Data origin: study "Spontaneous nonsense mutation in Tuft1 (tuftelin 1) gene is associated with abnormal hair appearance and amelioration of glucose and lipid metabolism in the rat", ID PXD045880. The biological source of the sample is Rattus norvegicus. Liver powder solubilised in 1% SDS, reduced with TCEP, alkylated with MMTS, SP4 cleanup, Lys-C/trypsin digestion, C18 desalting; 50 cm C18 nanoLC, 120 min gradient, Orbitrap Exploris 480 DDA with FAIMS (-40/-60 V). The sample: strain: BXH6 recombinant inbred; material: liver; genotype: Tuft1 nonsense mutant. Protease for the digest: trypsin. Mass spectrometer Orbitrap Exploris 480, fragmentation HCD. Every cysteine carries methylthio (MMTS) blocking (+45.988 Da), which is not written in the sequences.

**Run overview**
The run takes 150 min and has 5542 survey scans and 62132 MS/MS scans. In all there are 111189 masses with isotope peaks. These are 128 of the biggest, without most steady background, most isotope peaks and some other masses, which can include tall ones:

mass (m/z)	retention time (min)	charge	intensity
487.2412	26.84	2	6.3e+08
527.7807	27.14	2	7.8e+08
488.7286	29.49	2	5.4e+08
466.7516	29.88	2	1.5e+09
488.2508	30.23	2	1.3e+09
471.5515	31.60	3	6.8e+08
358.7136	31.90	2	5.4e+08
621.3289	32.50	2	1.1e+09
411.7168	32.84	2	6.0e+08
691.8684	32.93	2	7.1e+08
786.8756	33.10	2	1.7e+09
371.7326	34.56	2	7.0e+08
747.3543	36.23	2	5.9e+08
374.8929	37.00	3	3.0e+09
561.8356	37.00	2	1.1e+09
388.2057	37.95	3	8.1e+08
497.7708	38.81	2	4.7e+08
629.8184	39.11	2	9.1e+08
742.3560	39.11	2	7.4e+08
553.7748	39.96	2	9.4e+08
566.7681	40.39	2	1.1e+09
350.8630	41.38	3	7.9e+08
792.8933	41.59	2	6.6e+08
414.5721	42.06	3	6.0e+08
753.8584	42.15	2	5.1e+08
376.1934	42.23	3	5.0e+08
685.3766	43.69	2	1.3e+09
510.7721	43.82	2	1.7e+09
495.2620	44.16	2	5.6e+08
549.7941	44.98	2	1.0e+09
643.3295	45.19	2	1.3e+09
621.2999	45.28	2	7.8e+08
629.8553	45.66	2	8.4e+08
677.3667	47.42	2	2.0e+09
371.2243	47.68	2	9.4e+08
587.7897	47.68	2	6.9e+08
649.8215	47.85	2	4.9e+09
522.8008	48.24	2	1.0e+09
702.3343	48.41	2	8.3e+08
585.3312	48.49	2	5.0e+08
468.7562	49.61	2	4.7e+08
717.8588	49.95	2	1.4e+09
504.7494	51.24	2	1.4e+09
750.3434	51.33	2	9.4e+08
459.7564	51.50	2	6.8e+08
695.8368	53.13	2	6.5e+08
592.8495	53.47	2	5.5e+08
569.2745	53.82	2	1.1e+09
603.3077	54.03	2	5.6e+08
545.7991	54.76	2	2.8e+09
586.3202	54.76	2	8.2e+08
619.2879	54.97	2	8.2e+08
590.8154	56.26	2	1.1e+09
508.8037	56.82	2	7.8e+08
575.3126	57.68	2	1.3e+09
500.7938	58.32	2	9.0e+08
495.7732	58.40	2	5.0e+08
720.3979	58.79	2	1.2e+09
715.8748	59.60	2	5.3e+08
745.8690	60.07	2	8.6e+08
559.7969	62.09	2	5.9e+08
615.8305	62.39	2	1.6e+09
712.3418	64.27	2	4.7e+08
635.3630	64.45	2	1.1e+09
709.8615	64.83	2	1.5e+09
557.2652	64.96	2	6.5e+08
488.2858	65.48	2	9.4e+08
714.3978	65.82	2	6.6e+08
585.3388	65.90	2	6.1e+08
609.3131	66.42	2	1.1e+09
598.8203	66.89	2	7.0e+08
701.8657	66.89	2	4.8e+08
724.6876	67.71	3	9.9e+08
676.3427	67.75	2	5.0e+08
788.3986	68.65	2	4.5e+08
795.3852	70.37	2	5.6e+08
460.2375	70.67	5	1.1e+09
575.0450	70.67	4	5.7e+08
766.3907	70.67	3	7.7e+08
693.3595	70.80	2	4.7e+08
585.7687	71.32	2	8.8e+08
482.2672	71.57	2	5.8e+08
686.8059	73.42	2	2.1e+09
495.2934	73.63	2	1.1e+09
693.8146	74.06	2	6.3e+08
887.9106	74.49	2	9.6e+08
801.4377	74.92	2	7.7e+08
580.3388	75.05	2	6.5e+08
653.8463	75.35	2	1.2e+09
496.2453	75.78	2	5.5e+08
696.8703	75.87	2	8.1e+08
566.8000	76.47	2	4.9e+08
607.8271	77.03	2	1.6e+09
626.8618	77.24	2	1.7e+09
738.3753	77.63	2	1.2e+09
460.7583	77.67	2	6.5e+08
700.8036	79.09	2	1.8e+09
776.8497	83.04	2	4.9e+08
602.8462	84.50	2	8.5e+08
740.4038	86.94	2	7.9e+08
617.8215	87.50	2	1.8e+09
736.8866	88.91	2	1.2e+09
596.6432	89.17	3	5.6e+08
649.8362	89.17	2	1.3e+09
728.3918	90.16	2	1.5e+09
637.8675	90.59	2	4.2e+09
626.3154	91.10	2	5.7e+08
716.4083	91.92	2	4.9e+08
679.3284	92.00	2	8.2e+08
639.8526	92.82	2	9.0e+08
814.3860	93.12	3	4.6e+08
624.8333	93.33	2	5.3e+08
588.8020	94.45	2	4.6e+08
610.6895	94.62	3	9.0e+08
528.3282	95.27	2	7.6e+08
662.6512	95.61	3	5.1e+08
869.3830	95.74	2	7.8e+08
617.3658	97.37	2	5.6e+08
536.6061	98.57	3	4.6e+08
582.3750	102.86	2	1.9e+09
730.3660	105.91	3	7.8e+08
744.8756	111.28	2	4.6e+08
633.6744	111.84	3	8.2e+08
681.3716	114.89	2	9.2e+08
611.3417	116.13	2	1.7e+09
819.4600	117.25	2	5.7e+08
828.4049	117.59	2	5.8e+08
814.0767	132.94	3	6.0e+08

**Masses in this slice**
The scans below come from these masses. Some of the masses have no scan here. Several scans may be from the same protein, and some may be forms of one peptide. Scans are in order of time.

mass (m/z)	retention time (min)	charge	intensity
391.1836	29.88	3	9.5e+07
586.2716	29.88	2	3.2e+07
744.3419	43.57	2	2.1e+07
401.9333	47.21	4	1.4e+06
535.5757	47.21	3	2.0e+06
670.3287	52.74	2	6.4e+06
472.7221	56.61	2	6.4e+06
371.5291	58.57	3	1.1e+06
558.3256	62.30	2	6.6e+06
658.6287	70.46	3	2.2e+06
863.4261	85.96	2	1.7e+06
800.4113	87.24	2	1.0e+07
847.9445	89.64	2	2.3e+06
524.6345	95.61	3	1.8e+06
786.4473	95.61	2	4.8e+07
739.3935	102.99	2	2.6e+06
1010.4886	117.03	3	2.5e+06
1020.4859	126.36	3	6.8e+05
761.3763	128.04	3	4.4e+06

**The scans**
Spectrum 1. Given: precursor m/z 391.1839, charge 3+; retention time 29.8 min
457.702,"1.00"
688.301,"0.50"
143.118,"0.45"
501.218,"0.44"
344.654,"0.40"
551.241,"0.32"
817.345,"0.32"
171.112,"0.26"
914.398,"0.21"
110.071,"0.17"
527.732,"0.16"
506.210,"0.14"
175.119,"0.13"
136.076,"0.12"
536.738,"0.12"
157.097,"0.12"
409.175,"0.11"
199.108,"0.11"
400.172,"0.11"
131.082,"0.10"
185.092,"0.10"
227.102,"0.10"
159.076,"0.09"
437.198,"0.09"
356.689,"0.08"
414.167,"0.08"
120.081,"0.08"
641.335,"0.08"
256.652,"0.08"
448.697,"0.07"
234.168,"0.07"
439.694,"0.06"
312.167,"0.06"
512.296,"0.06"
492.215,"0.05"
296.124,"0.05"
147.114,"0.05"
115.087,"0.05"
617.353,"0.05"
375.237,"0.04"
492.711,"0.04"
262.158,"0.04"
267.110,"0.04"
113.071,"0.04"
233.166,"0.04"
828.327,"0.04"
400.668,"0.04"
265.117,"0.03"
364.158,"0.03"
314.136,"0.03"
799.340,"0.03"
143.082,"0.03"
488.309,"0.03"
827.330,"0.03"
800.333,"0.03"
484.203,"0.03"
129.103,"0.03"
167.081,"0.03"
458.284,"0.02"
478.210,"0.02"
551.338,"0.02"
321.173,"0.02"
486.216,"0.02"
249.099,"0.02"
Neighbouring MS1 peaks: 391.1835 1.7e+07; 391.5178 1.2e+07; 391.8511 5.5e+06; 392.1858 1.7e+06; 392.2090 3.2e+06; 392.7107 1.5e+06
Proposed sequence: VASPEHNCLR (almost certain, 99%)
Ion assignments: 175.12 is y1 +R, 437.20 is y3 +CL, 551.24 is y4 +N, 688.30 is y5 +H, 344.65 is y5++, 817.35 is y6 +E, 409.18 is y6++, 914.40 is y7 +P, 457.70 is y7++, 501.22 is y8++ +S, 536.74 is y9++ +A, 171.11 is b2 +VA, 799.34 is y6-H2O, 400.17 is y6-H2O++, 448.70 is y7-H2O++, 492.22 is y8-H2O++, 527.73 is y9-H2O++, 143.12 is a2, 131.08 is internal-AS-CO, 157.10 is internal-SP-CO, 159.08 is internal-AS, 167.08 is internal-SP-H2O, 185.09 is internal-SP, 199.11 is internal-PE-CO, 227.10 is internal-PE, 249.10 is internal-EH-H2O, 267.11 is internal-EH, 296.12 is internal-SPE-H2O, 314.14 is internal-SPE, 364.16 is internal-PEH, 110.07 is immonium H

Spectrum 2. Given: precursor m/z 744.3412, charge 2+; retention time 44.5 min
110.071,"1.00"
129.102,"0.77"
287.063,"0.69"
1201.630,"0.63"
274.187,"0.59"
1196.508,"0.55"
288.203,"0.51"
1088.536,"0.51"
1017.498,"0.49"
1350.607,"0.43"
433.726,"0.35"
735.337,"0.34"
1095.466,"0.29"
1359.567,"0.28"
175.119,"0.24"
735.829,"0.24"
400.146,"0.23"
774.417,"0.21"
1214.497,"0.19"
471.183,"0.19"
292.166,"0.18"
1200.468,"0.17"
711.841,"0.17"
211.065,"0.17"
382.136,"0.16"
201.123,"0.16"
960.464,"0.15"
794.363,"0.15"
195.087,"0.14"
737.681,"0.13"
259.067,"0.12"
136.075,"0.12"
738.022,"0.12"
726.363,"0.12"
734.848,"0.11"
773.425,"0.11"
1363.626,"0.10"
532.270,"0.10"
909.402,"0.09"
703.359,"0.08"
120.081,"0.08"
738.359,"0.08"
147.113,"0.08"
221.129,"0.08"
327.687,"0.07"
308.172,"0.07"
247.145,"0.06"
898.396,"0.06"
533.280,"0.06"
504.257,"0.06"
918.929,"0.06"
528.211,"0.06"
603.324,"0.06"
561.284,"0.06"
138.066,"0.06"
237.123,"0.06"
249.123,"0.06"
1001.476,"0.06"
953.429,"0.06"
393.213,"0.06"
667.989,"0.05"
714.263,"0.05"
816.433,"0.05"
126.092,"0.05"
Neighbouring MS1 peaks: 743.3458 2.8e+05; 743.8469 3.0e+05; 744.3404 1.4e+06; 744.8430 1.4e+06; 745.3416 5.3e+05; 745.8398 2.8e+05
Proposed sequence: HCLAGGEALNSDVR (almost certain, 99%)
Ion assignments: 175.12 is y1 +R, 274.19 is y2 +V, 703.36 is y6, 774.42 is y7 +A, 960.46 is y9 +GE, 1017.50 is y10 +G, 1088.54 is y11 +A, 1201.63 is y12 +L, 1350.61 is y13 +C, 287.06 is b2 +HC, 400.15 is b3 +L, 471.18 is b4 +A, 528.21 is b5 +G, 714.26 is b7 +GE, 898.40 is b9 +AL, 1214.50 is b12 +NSD, 382.14 is b3-H2O, 259.07 is a2, 735.34 is precursor-H2O++, 735.83 is precursor-NH3++, 110.07 is immonium H

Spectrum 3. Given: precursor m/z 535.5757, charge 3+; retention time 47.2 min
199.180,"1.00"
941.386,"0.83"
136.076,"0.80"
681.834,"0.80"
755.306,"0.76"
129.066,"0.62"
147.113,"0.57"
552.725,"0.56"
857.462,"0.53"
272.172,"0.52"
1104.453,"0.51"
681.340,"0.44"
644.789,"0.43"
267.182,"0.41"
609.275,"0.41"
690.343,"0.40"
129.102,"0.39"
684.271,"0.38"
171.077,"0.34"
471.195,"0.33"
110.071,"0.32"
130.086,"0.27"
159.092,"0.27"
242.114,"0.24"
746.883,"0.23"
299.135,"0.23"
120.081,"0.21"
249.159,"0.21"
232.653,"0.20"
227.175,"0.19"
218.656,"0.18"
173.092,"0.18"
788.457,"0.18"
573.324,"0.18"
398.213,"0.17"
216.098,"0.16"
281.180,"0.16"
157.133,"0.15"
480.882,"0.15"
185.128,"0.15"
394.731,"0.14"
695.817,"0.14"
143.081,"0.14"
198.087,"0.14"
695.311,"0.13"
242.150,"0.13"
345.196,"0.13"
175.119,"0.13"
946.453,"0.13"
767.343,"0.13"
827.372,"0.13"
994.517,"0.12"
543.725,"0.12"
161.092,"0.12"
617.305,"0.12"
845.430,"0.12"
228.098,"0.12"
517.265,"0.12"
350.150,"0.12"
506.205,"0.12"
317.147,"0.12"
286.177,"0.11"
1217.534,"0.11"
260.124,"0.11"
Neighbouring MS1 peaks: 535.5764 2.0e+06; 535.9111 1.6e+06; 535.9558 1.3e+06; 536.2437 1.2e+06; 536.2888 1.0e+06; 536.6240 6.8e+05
Proposed sequence: AGSTALYWACHGGHK (almost certain, 99%)
Ion assignments: 147.11 is y1 +K, 398.21 is y4 +GGH, 684.27 is y6 +CH, 755.31 is y7 +A, 941.39 is y8 +W, 471.20 is y8++, 1104.45 is y9 +Y, 552.73 is y9++, 1217.53 is y10 +L, 609.28 is y10++, 644.79 is y11++ +A, 695.31 is y12++ +T, 767.34 is y14++ +GS, 129.07 is b2 +AG, 216.10 is b3 +S, 317.15 is b4 +T, 129.10 is y1-H2O, 130.09 is y1-NH3, 198.09 is b3-H2O, 299.14 is b4-H2O, 157.13 is internal-AL-CO, 173.09 is internal-TA, 185.13 is internal-AL, 242.11 is internal-STA-H2O, 260.12 is internal-STA, 286.18 is internal-TAL, 350.15 is internal-YW, 110.07 is immonium H, 136.08 is immonium Y, 159.09 is immonium W, 695.82 is y12++ M+1

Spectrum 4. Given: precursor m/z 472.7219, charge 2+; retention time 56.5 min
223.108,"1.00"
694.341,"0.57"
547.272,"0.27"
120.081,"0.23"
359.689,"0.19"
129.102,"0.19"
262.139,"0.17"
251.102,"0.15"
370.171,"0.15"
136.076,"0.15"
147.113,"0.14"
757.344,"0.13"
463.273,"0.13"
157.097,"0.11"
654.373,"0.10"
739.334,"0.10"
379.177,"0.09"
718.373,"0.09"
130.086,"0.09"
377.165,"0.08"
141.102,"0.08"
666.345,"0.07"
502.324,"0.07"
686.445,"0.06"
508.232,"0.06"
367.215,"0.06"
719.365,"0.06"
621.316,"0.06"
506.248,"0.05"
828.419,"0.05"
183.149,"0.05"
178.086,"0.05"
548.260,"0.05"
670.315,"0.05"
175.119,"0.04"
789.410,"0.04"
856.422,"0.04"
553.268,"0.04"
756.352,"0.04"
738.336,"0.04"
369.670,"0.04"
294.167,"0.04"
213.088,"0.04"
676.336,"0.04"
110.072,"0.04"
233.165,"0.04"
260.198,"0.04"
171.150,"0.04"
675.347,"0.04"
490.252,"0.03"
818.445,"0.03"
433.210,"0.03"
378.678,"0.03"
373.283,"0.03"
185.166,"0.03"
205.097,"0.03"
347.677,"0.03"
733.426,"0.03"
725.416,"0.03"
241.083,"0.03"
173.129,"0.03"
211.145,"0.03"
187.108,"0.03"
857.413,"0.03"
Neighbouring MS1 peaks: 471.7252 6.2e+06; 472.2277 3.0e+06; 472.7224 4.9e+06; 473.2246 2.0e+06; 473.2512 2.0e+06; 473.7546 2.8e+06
Proposed sequence: SYFGLDDK (almost certain, 99%)
Ion assignments: 147.11 is y1 +K, 262.14 is y2 +D, 377.17 is y3 +D, 490.25 is y4 +L, 547.27 is y5 +G, 694.34 is y6 +F, 347.68 is y6++, 251.10 is b2 +SY, 129.10 is y1-H2O, 130.09 is y1-NH3, 676.34 is y6-H2O, 223.11 is a2, 205.10 is internal-FG, 433.21 is internal-FGLD, 120.08 is immonium F, 136.08 is immonium Y

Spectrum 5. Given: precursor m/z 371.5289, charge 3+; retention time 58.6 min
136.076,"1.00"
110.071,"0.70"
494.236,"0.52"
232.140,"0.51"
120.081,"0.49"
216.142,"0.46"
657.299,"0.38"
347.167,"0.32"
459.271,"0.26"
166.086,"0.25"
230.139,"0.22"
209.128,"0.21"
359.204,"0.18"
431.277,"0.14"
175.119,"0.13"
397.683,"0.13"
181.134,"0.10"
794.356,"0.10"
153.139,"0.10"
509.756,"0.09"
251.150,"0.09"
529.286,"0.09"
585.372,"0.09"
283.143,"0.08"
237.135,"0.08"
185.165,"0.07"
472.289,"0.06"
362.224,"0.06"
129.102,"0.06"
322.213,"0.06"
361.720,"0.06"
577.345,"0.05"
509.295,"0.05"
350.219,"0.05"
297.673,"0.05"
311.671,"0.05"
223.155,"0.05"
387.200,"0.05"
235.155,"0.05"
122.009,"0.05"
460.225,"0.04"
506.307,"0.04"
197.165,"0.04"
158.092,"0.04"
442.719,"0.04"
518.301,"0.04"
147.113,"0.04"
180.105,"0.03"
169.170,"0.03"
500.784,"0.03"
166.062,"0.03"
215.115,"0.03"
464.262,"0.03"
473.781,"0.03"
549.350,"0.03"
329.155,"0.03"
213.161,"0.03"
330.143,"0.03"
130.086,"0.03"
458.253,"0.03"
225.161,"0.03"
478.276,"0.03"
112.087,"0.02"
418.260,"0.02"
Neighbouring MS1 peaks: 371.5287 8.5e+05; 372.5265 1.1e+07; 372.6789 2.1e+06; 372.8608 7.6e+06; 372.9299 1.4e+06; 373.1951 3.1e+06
Proposed sequence: CQLHLLPSR (almost certain, 99%)
Ion assignments: 175.12 is y1 +R, 359.20 is y3 +PS, 180.11 is y3++, 472.29 is y4 +L, 585.37 is y5 +L, 361.72 is y6++ +H, 418.26 is y7++ +L, 158.09 is y1-NH3, 473.78 is y8-NH3++, 122.01 is a1, 110.07 is immonium H, 112.09 is immonium R-NH3

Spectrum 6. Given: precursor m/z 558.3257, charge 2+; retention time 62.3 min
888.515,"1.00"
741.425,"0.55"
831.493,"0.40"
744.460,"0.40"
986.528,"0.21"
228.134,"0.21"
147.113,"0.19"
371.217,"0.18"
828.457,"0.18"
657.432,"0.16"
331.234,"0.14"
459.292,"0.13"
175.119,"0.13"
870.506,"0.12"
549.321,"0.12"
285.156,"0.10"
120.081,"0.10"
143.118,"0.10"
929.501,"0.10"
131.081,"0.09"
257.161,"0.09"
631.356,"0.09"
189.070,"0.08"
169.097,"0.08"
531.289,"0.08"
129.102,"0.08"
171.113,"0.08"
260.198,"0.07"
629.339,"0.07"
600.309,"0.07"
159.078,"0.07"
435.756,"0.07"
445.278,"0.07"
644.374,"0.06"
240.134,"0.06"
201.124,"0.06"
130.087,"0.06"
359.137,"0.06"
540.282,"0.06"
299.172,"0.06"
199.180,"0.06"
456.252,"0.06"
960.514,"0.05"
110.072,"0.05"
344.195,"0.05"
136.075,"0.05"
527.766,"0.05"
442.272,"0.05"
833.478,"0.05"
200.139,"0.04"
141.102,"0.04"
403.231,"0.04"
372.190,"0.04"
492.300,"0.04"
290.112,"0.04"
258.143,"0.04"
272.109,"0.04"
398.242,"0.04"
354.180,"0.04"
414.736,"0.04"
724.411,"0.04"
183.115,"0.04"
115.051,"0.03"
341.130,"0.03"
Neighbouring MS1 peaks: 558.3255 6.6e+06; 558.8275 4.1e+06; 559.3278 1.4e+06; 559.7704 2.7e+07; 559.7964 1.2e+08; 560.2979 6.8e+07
Proposed sequence: GGLGSSVVQALK (almost certain, 99%)
Ion assignments: 147.11 is y1 +K, 260.20 is y2 +L, 331.23 is y3 +A, 459.29 is y4 +Q, 657.43 is y6 +VV, 744.46 is y7 +S, 831.49 is y8 +S, 888.52 is y9 +G, 115.05 is b2 +GG, 228.13 is b3 +L, 285.16 is b4 +G, 372.19 is b5 +S, 129.10 is y1-H2O, 130.09 is y1-NH3, 442.27 is y4-NH3, 870.51 is y9-H2O, 435.76 is y9-H2O++, 492.30 is y10-H2O++, 354.18 is b5-H2O, 540.28 is b7-H2O, 200.14 is a3, 257.16 is a4, 344.20 is a5, 549.32 is precursor-H2O++, 143.12 is internal-GL-CO, 171.11 is internal-GL, 240.13 is internal-LGS-H2O, 258.14 is internal-LGS, 299.17 is internal-VQA, 398.24 is internal-VVQA

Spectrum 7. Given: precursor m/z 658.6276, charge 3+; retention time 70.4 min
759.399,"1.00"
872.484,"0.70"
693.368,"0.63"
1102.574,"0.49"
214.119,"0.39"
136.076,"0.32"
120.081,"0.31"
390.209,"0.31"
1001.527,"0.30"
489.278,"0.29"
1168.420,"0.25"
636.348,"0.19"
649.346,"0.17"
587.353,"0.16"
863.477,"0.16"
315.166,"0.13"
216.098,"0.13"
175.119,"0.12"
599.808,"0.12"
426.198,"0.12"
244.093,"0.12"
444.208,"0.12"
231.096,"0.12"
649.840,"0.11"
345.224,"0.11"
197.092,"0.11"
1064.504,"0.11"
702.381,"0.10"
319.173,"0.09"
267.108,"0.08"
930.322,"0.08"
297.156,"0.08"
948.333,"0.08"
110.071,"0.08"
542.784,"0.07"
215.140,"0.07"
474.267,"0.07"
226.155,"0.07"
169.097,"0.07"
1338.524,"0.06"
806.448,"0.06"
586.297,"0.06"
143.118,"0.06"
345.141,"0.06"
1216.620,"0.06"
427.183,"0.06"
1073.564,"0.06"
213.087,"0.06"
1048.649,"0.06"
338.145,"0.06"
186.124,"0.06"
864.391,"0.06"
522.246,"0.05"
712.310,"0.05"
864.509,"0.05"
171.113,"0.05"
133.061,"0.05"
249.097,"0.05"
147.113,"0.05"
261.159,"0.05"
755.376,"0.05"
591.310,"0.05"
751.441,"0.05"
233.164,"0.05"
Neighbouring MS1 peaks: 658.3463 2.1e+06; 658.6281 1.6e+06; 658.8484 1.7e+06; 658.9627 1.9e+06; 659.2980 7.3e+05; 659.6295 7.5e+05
Proposed sequence: MVEHSQCSYGLGFVASGR (almost certain, 99%)
Ion assignments: 175.12 is y1 +R, 319.17 is y3 +SG, 390.21 is y4 +A, 489.28 is y5 +V, 636.35 is y6 +F, 693.37 is y7 +G, 806.45 is y8 +L, 863.48 is y9 +G, 712.31 is b6, 948.33 is b8 +CS, 1168.42 is b10 +YG, 1338.52 is b12 +LG, 930.32 is b8-H2O, 216.10 is internal-ASG, 315.17 is internal-VASG, 110.07 is immonium H, 120.08 is immonium F, 136.08 is immonium Y

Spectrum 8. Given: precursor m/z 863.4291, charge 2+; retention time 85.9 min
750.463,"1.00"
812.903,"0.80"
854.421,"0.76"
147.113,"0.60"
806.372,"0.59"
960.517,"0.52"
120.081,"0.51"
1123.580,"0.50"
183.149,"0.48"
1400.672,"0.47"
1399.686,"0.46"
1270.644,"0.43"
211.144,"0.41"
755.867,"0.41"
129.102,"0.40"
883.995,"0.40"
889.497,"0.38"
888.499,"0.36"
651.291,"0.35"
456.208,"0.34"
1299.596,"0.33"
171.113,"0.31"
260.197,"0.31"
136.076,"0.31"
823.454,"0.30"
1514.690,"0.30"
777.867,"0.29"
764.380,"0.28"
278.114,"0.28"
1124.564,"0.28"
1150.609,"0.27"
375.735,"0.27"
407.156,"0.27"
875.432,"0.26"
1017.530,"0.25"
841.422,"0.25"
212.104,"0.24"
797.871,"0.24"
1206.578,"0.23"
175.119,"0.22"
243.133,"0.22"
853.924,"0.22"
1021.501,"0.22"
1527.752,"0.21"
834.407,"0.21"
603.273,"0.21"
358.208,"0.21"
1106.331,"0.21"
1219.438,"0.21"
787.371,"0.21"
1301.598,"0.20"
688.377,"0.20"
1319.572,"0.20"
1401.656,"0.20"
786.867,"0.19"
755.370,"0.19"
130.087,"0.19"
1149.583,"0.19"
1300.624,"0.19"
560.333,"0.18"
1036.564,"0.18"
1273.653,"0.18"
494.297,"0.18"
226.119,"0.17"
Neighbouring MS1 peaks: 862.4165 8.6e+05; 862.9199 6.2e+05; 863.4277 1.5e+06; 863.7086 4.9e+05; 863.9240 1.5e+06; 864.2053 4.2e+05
Proposed sequence: TPQEFYHDTLSFLK (almost certain, 99%)
Ion assignments: 147.11 is y1 +K, 260.20 is y2 +L, 494.30 is y4 +SF, 823.45 is y7 +DTL, 960.52 is y8 +H, 1123.58 is y9 +Y, 1270.64 is y10 +F, 1399.69 is y11 +E, 1527.75 is y12 +Q, 764.38 is y12++, 812.90 is y13++ +P, 456.21 is b4, 603.27 is b5 +F, 129.10 is y1-H2O, 130.09 is y1-NH3, 755.37 is y12-H2O++, 755.87 is y12-NH3++, 651.29 is b11-H2O++, 171.11 is a2, 854.42 is precursor-H2O++, 226.12 is internal-PQ, 120.08 is immonium F, 136.08 is immonium Y

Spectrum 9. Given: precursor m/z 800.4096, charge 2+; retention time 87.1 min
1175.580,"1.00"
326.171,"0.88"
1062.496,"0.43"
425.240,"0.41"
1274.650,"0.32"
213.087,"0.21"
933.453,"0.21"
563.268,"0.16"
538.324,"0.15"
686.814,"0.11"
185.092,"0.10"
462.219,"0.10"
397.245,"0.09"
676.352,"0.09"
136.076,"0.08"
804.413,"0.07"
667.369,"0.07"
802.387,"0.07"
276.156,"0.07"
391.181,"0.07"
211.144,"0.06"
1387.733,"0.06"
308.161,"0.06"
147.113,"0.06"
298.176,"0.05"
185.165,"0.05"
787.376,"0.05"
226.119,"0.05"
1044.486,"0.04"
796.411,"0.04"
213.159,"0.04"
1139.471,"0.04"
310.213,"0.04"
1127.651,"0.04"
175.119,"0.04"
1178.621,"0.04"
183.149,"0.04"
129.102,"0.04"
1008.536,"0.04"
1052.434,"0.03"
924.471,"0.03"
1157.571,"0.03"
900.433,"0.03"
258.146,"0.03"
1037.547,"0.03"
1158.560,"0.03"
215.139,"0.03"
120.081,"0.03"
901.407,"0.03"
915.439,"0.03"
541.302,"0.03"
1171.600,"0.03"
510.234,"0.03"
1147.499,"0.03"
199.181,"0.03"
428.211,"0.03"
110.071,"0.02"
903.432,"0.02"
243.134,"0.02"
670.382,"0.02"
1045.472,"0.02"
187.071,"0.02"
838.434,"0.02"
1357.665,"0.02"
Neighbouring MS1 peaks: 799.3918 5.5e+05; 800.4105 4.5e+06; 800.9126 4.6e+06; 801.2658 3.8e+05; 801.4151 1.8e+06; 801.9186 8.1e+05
Proposed sequence: DPLVLEEQLTADEK (almost certain, 99%)
Ion assignments: 147.11 is y1 +K, 276.16 is y2 +E, 391.18 is y3 +D, 462.22 is y4 +A, 563.27 is y5 +T, 676.35 is y6 +L, 804.41 is y7 +Q, 933.45 is y8 +E, 1062.50 is y9 +E, 1175.58 is y10 +L, 1274.65 is y11 +V, 1387.73 is y12 +L, 213.09 is b2 +DP, 326.17 is b3 +L, 425.24 is b4 +V, 538.32 is b5 +L, 667.37 is b6 +E, 796.41 is b7 +E, 924.47 is b8 +Q, 1037.55 is b9 +L, 129.10 is y1-H2O, 258.15 is y2-H2O, 915.44 is y8-H2O, 1044.49 is y9-H2O, 1045.47 is y9-NH3, 1157.57 is y10-H2O, 1158.56 is y10-NH3, 308.16 is b3-H2O, 185.09 is a2, 298.18 is a3, 397.25 is a4, 183.15 is internal-PL-CO, 185.17 is internal-LV-CO, 187.07 is internal-AD, 211.14 is internal-PL, 213.16 is internal-LV, 215.14 is internal-LT, 243.13 is internal-LE, 310.21 is internal-PLV

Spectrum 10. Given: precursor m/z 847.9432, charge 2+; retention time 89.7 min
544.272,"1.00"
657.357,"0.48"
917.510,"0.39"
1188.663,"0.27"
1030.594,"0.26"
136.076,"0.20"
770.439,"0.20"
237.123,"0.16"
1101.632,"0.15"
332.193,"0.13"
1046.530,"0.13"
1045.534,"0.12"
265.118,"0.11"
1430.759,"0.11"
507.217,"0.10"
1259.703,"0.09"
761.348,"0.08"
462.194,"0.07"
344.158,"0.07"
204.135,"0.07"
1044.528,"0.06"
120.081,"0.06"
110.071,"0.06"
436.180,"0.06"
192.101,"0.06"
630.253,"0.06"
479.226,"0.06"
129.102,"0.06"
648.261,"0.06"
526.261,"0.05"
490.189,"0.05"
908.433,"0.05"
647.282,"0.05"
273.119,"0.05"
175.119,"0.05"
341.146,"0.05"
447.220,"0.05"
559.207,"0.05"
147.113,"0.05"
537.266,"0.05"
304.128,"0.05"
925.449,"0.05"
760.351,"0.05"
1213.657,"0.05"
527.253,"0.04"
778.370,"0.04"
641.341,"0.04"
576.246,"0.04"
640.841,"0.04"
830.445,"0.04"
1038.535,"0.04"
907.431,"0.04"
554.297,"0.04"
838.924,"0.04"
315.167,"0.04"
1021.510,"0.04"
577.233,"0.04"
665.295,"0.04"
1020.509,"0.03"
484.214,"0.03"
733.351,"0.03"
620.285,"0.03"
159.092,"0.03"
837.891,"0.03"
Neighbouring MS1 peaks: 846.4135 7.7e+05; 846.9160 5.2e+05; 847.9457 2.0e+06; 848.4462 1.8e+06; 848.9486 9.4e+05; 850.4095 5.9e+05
Proposed sequence: YTGNASALFILPDQGK (almost certain, 99%)
Ion assignments: 147.11 is y1 +K, 204.14 is y2 +G, 332.19 is y3 +Q, 447.22 is y4 +D, 544.27 is y5 +P, 657.36 is y6 +L, 770.44 is y7 +I, 917.51 is y8 +F, 1030.59 is y9 +L, 1101.63 is y10 +A, 1188.66 is y11 +S, 1259.70 is y12 +A, 1430.76 is y14 +GN, 265.12 is b2 +YT, 436.18 is b4 +GN, 507.22 is b5 +A, 665.30 is b7 +SA, 778.37 is b8 +L, 925.45 is b9 +F, 1038.54 is b10 +I, 129.10 is y1-H2O, 315.17 is y3-NH3, 526.26 is y5-H2O, 304.13 is b3-H2O, 490.19 is b5-NH3, 576.25 is b6-H2O, 647.28 is b7-H2O, 648.26 is b7-NH3, 761.35 is b8-NH3, 907.43 is b9-H2O, 1020.51 is b10-H2O, 1021.51 is b10-NH3, 237.12 is a2, 479.23 is a5, 273.12 is internal-TGN, 341.15 is internal-PDQ, 344.16 is internal-TGNA, 120.08 is immonium F, 136.08 is immonium Y

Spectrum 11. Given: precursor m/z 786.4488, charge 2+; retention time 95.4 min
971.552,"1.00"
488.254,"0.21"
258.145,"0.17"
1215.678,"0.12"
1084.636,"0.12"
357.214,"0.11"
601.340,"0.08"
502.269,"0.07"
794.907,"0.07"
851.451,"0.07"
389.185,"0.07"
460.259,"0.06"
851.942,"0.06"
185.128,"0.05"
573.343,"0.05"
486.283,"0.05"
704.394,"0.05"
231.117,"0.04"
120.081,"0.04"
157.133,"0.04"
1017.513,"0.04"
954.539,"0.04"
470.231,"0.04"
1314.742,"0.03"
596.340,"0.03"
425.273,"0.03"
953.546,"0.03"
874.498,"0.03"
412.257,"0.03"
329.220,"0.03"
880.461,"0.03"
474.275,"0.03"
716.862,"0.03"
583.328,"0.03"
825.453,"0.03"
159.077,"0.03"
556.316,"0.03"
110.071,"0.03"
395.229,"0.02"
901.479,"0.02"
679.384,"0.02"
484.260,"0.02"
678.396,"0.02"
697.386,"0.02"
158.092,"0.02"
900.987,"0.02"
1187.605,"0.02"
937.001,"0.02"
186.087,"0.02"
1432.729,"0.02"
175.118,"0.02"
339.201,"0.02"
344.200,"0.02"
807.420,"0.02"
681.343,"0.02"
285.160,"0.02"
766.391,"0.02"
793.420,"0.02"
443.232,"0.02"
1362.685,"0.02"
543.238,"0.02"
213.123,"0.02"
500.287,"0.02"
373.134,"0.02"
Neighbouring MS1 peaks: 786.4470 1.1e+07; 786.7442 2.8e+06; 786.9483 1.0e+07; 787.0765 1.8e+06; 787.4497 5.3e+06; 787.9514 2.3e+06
Proposed sequence: TGVVMIPGISQLTQK (almost certain, 99%)
Ion assignments: 704.39 is y6, 874.50 is y8 +GI, 971.55 is y9 +P, 486.28 is y9++, 1084.64 is y10 +I, 1215.68 is y11 +M, 1314.74 is y12 +V, 159.08 is b2 +TG, 258.15 is b3 +V, 357.21 is b4 +V, 488.25 is b5 +M, 601.34 is b6 +I, 953.55 is y9-H2O, 339.20 is b4-H2O, 583.33 is b6-H2O, 329.22 is a4, 460.26 is a5, 573.34 is a6, 231.12 is internal-VM, 344.20 is internal-VMI, 596.34 is internal-PGISQL

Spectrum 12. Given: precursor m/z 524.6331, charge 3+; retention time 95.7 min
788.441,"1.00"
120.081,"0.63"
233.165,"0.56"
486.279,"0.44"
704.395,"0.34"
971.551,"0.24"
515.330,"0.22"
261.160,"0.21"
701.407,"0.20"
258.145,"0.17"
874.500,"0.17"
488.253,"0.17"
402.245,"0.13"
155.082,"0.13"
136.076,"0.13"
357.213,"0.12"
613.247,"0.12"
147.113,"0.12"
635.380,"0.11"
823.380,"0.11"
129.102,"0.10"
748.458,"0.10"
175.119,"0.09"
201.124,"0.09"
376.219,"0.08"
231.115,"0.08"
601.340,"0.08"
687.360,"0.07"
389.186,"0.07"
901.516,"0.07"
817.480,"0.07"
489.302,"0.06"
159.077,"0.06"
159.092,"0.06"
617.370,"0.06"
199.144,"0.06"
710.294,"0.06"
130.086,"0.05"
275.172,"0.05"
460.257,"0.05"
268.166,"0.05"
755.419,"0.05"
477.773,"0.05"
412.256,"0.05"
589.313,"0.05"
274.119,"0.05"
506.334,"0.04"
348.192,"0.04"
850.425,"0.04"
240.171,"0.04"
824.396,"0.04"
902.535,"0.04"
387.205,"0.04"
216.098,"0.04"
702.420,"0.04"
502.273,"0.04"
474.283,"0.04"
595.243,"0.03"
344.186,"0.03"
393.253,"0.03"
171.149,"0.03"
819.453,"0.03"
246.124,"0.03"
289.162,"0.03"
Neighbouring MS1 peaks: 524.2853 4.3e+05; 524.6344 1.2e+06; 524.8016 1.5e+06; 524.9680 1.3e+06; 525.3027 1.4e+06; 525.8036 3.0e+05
The same neutral mass as scan 11, in a different charge state and at about the same time. Shared peaks include that scan's b3, b4, b5, b6, y6, y8, y9 and y9++.
Proposed sequence: TGVVMIPGISQLTQK (almost certain, 99%)
Ion assignments: 147.11 is y1 +K, 275.17 is y2 +Q, 376.22 is y3 +T, 489.30 is y4 +L, 704.40 is y6 +SQ, 817.48 is y7 +I, 874.50 is y8 +G, 971.55 is y9 +P, 486.28 is y9++, 159.08 is b2 +TG, 258.15 is b3 +V, 357.21 is b4 +V, 488.25 is b5 +M, 601.34 is b6 +I, 755.42 is b8 +PG, 129.10 is y1-H2O, 130.09 is y1-NH3, 344.19 is y6-NH3++, 460.26 is a5, 268.17 is internal-IPG, 387.21 is internal-GVVM
Probable co-eluting peptide: FLSWILNR (2+), giving 175.12 is y1, 261.16 is b2, 289.16 is y2, 348.19 is b3, 402.25 is y3, 515.33 is y4, 701.41 is y5, 788.44 is y6

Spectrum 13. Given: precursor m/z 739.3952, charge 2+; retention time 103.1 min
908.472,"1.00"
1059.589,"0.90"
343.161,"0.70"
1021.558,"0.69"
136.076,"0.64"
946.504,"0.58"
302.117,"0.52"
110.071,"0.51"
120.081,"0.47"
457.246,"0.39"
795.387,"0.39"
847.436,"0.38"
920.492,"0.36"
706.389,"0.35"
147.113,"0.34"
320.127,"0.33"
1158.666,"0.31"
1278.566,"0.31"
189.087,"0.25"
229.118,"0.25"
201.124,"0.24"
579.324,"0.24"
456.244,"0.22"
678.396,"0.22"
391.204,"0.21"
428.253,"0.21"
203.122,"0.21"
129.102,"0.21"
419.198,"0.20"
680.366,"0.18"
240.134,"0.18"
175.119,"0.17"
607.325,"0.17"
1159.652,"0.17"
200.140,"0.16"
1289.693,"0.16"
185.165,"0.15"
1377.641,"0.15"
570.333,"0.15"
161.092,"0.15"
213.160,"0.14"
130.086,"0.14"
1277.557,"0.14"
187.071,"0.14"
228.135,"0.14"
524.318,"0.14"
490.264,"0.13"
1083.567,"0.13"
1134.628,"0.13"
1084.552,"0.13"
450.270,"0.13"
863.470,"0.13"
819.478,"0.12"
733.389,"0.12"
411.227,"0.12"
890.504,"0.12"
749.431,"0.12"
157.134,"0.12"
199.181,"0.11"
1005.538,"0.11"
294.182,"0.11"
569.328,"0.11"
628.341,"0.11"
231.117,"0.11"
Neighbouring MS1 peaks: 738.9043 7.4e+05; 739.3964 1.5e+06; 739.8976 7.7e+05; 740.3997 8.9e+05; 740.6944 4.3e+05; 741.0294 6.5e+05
Proposed sequence: TSMVLVNYIYFK (almost certain, 99%)
Ion assignments: 147.11 is y1 +K, 294.18 is y2 +F, 457.25 is y3 +Y, 570.33 is y4 +I, 733.39 is y5 +Y, 847.44 is y6 +N, 946.50 is y7 +V, 1059.59 is y8 +L, 1158.67 is y9 +V, 1289.69 is y10 +M, 189.09 is b2 +TS, 320.13 is b3 +M, 419.20 is b4 +V, 129.10 is y1-H2O, 130.09 is y1-NH3, 680.37 is y11-NH3++, 302.12 is b3-H2O, 161.09 is a2, 391.20 is a4, 185.17 is internal-VL-CO, 203.12 is internal-MV-CO, 213.16 is internal-VL, 231.12 is internal-MV, 490.26 is internal-LVNY, 120.08 is immonium F, 136.08 is immonium Y

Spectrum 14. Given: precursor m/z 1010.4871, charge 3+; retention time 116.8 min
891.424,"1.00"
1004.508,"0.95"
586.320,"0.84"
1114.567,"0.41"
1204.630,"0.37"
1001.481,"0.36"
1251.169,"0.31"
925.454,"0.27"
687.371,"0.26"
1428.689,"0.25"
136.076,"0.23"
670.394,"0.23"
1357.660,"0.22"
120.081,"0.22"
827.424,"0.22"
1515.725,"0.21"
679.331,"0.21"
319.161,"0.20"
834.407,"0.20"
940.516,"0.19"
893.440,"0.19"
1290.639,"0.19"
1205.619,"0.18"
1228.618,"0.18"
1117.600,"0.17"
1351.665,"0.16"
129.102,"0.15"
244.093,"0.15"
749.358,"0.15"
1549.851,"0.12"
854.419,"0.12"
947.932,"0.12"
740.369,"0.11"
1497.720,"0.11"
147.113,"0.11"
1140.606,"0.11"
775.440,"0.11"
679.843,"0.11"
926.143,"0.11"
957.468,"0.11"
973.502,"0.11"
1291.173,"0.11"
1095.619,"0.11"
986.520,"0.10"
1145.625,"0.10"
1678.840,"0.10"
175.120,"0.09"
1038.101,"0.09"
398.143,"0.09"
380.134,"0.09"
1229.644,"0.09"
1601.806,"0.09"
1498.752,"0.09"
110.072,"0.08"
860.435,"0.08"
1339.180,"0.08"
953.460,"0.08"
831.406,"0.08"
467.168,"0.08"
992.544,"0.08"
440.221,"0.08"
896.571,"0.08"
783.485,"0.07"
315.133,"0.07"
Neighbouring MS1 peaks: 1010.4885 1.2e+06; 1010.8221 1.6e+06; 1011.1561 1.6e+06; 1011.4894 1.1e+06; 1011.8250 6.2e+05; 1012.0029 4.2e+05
Proposed sequence: GVFHGIENFINEASYM[Oxidation]SILGM[Oxidation]TPGLGDK (almost certain, 99%)
Ion assignments: 147.11 is y1 +K, 319.16 is y3 +GD, 586.32 is y6 +PGL, 687.37 is y7 +T, 834.41 is y8 +M[Oxidation], 891.42 is y9 +G, 1004.51 is y10 +L, 1117.60 is y11 +I, 1204.63 is y12 +S, 1351.67 is y13 +M[Oxidation], 740.37 is b7, 854.42 is b8 +N, 1001.48 is b9 +F, 1114.57 is b10 +I, 1228.62 is b11 +N, 1357.66 is b12 +E, 679.33 is b12++, 1428.69 is b13 +A, 1515.73 is b14 +S, 827.42 is y9-CH4SO, 940.52 is y10-CH4SO, 1497.72 is b14-H2O, 749.36 is b14-H2O++, 947.93 is b17-H2O++, 129.10 is a2, 244.09 is internal-EN, 315.13 is internal-NEA, 110.07 is immonium H, 120.08 is immonium F, 136.08 is immonium Y

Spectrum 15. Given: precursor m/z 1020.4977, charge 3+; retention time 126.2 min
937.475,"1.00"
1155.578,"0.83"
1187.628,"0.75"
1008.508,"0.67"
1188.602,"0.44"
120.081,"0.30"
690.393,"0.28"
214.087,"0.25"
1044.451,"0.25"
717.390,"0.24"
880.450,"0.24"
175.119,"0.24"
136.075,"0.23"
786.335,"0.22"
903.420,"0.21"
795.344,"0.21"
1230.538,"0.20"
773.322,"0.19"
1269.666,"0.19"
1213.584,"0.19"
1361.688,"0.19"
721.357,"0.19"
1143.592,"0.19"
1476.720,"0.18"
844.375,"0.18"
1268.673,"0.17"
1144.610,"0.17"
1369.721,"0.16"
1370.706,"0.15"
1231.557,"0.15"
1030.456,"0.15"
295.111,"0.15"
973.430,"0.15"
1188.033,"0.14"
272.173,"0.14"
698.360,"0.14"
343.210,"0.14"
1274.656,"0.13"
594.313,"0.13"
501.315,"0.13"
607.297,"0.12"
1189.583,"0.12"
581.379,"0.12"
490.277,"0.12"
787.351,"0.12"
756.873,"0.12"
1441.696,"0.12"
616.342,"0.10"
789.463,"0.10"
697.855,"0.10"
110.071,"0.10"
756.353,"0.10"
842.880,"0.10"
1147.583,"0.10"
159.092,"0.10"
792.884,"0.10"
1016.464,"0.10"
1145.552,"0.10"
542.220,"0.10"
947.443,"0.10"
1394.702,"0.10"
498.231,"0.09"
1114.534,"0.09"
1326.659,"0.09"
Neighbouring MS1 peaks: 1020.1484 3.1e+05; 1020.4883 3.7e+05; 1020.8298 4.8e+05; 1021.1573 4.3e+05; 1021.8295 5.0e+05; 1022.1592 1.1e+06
Proposed sequence: FM[Oxidation]PGAHVFPGGVLDAADSSPDWVSLFAPR (almost certain, 99%)
Ion assignments: 175.12 is y1 +R, 272.17 is y2 +P, 343.21 is y3 +A, 490.28 is y4 +F, 690.39 is y6 +SL, 789.46 is y7 +V, 1187.63 is y10 +PDW, 594.31 is y10++, 1274.66 is y11 +S, 1361.69 is y12 +S, 1476.72 is y13 +D, 295.11 is b2 +FM[Oxidation], 756.35 is b7, 903.42 is b8 +F, 1213.58 is b12, 607.30 is b12++, 1326.66 is b13 +L, 1441.70 is b14 +D, 721.36 is b14++, 756.87 is b15++ +A, 110.07 is immonium H, 120.08 is immonium F, 159.09 is immonium W

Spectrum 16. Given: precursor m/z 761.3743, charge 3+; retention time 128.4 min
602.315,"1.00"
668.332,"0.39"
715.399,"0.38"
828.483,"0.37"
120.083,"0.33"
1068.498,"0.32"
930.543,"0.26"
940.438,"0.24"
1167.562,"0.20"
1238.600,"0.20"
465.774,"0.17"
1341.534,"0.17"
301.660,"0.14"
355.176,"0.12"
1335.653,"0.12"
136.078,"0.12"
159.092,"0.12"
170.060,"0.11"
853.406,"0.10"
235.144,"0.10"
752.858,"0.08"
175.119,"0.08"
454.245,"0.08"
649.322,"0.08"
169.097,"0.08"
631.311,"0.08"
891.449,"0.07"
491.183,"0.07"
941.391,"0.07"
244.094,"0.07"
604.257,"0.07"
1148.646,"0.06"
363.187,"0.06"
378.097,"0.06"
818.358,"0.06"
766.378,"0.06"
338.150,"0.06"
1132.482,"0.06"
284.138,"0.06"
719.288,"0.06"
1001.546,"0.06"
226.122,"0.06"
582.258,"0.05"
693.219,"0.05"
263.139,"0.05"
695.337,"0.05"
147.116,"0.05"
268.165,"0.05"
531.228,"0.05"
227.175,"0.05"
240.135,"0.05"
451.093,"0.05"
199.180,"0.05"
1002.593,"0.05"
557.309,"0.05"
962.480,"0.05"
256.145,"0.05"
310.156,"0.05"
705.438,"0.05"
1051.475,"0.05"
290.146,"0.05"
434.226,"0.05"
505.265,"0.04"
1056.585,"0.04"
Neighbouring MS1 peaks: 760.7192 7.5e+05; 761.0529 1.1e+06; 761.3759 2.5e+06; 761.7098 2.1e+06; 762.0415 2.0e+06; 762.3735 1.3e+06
Proposed sequence: VYEGSILEADCDILIPAASEK (almost certain, 99%)
Ion assignments: 147.12 is y1 +K, 363.19 is y3 +SE, 434.23 is y4 +A, 505.27 is y5 +A, 602.32 is y6 +P, 301.66 is y6++, 715.40 is y7 +I, 828.48 is y8 +L, 1056.59 is y10 +DI, 263.14 is b2 +VY, 649.32 is b6, 891.45 is b8 +LE, 962.48 is b9 +A, 1341.53 is b12 +DCD, 631.31 is b6-H2O, 235.14 is a2, 240.14 is internal-PAA, 451.09 is internal-ADCD, 136.08 is immonium Y
Probable co-eluting peptide: DM[Oxidation]DLIDVNEAFAPQFLAVQK (3+), giving 378.10 is b3, 491.18 is b4, 719.29 is b6, 818.36 is b7, 930.54 is y8, 1132.48 is b10, 1148.65 is y10

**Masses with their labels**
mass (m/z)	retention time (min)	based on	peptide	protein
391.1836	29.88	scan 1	VASPEHNCLR	Acsm5
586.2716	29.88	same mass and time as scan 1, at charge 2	VASPEHNCLR	Acsm5
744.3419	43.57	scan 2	HCLAGGEALNSDVR	Acsm5
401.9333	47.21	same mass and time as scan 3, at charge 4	AGSTALYWACHGGHK	Ostf1
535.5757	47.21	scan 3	AGSTALYWACHGGHK	Ostf1
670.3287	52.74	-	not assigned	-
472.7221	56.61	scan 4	SYFGLDDK	Ifi47
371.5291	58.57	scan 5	CQLHLLPSR	Preb
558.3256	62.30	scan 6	GGLGSSVVQALK	Ifi47
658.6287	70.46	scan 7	MVEHSQCSYGLGFVASGR	Acsm5
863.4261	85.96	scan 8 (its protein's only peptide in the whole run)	TPQEFYHDTLSFLK	Tat (rests on one peptide)
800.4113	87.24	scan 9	DPLVLEEQLTADEK	Gcdh
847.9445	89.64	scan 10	YTGNASALFILPDQGK	Serpina3n (or a close relative)
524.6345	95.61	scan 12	TGVVMIPGISQLTQK	Acsm5
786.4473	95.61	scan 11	TGVVMIPGISQLTQK	Acsm5
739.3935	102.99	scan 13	TSMVLVNYIYFK	Serpina3n
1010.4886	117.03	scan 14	GVFHGIENFINEASYM[Oxidation]SILGM[Oxidation]TPGLGDK	Glud1
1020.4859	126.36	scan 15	FM[Oxidation]PGAHVFPGGVLDAADSSPDWVSLFAPR	Nudt19
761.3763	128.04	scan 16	VYEGSILEADCDILIPAASEK	Glud1

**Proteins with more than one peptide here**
- Scans 1, 2, 7, 11 and 12: 4 peptides of Acyl-coenzyme A synthetase ACSM5, mitochondrial (Acsm5, Q6AYT9). These scans cover residues 137-151, 208-217, 238-255 and 341-354 of its 578 residues.
- Scans 4 and 6: 2 peptides of Interferon gamma inducible protein, isoform CRA_a (Ifi47, A6HDU9). These scans cover residues 335-342 and 392-403 of its 432 residues.
- Scans 10 and 13: 2 peptides of Serine protease inhibitor A3N (Serpina3n, P09006). These scans cover residues 201-212 and 266-281 of its 418 residues. 1 of the peptides could also come from a close relative.
- Scans 14 and 16: 2 peptides of Glutamate dehydrogenase 1, mitochondrial (Glud1, P10860). These scans cover residues 275-302 and 366-386 of its 558 residues.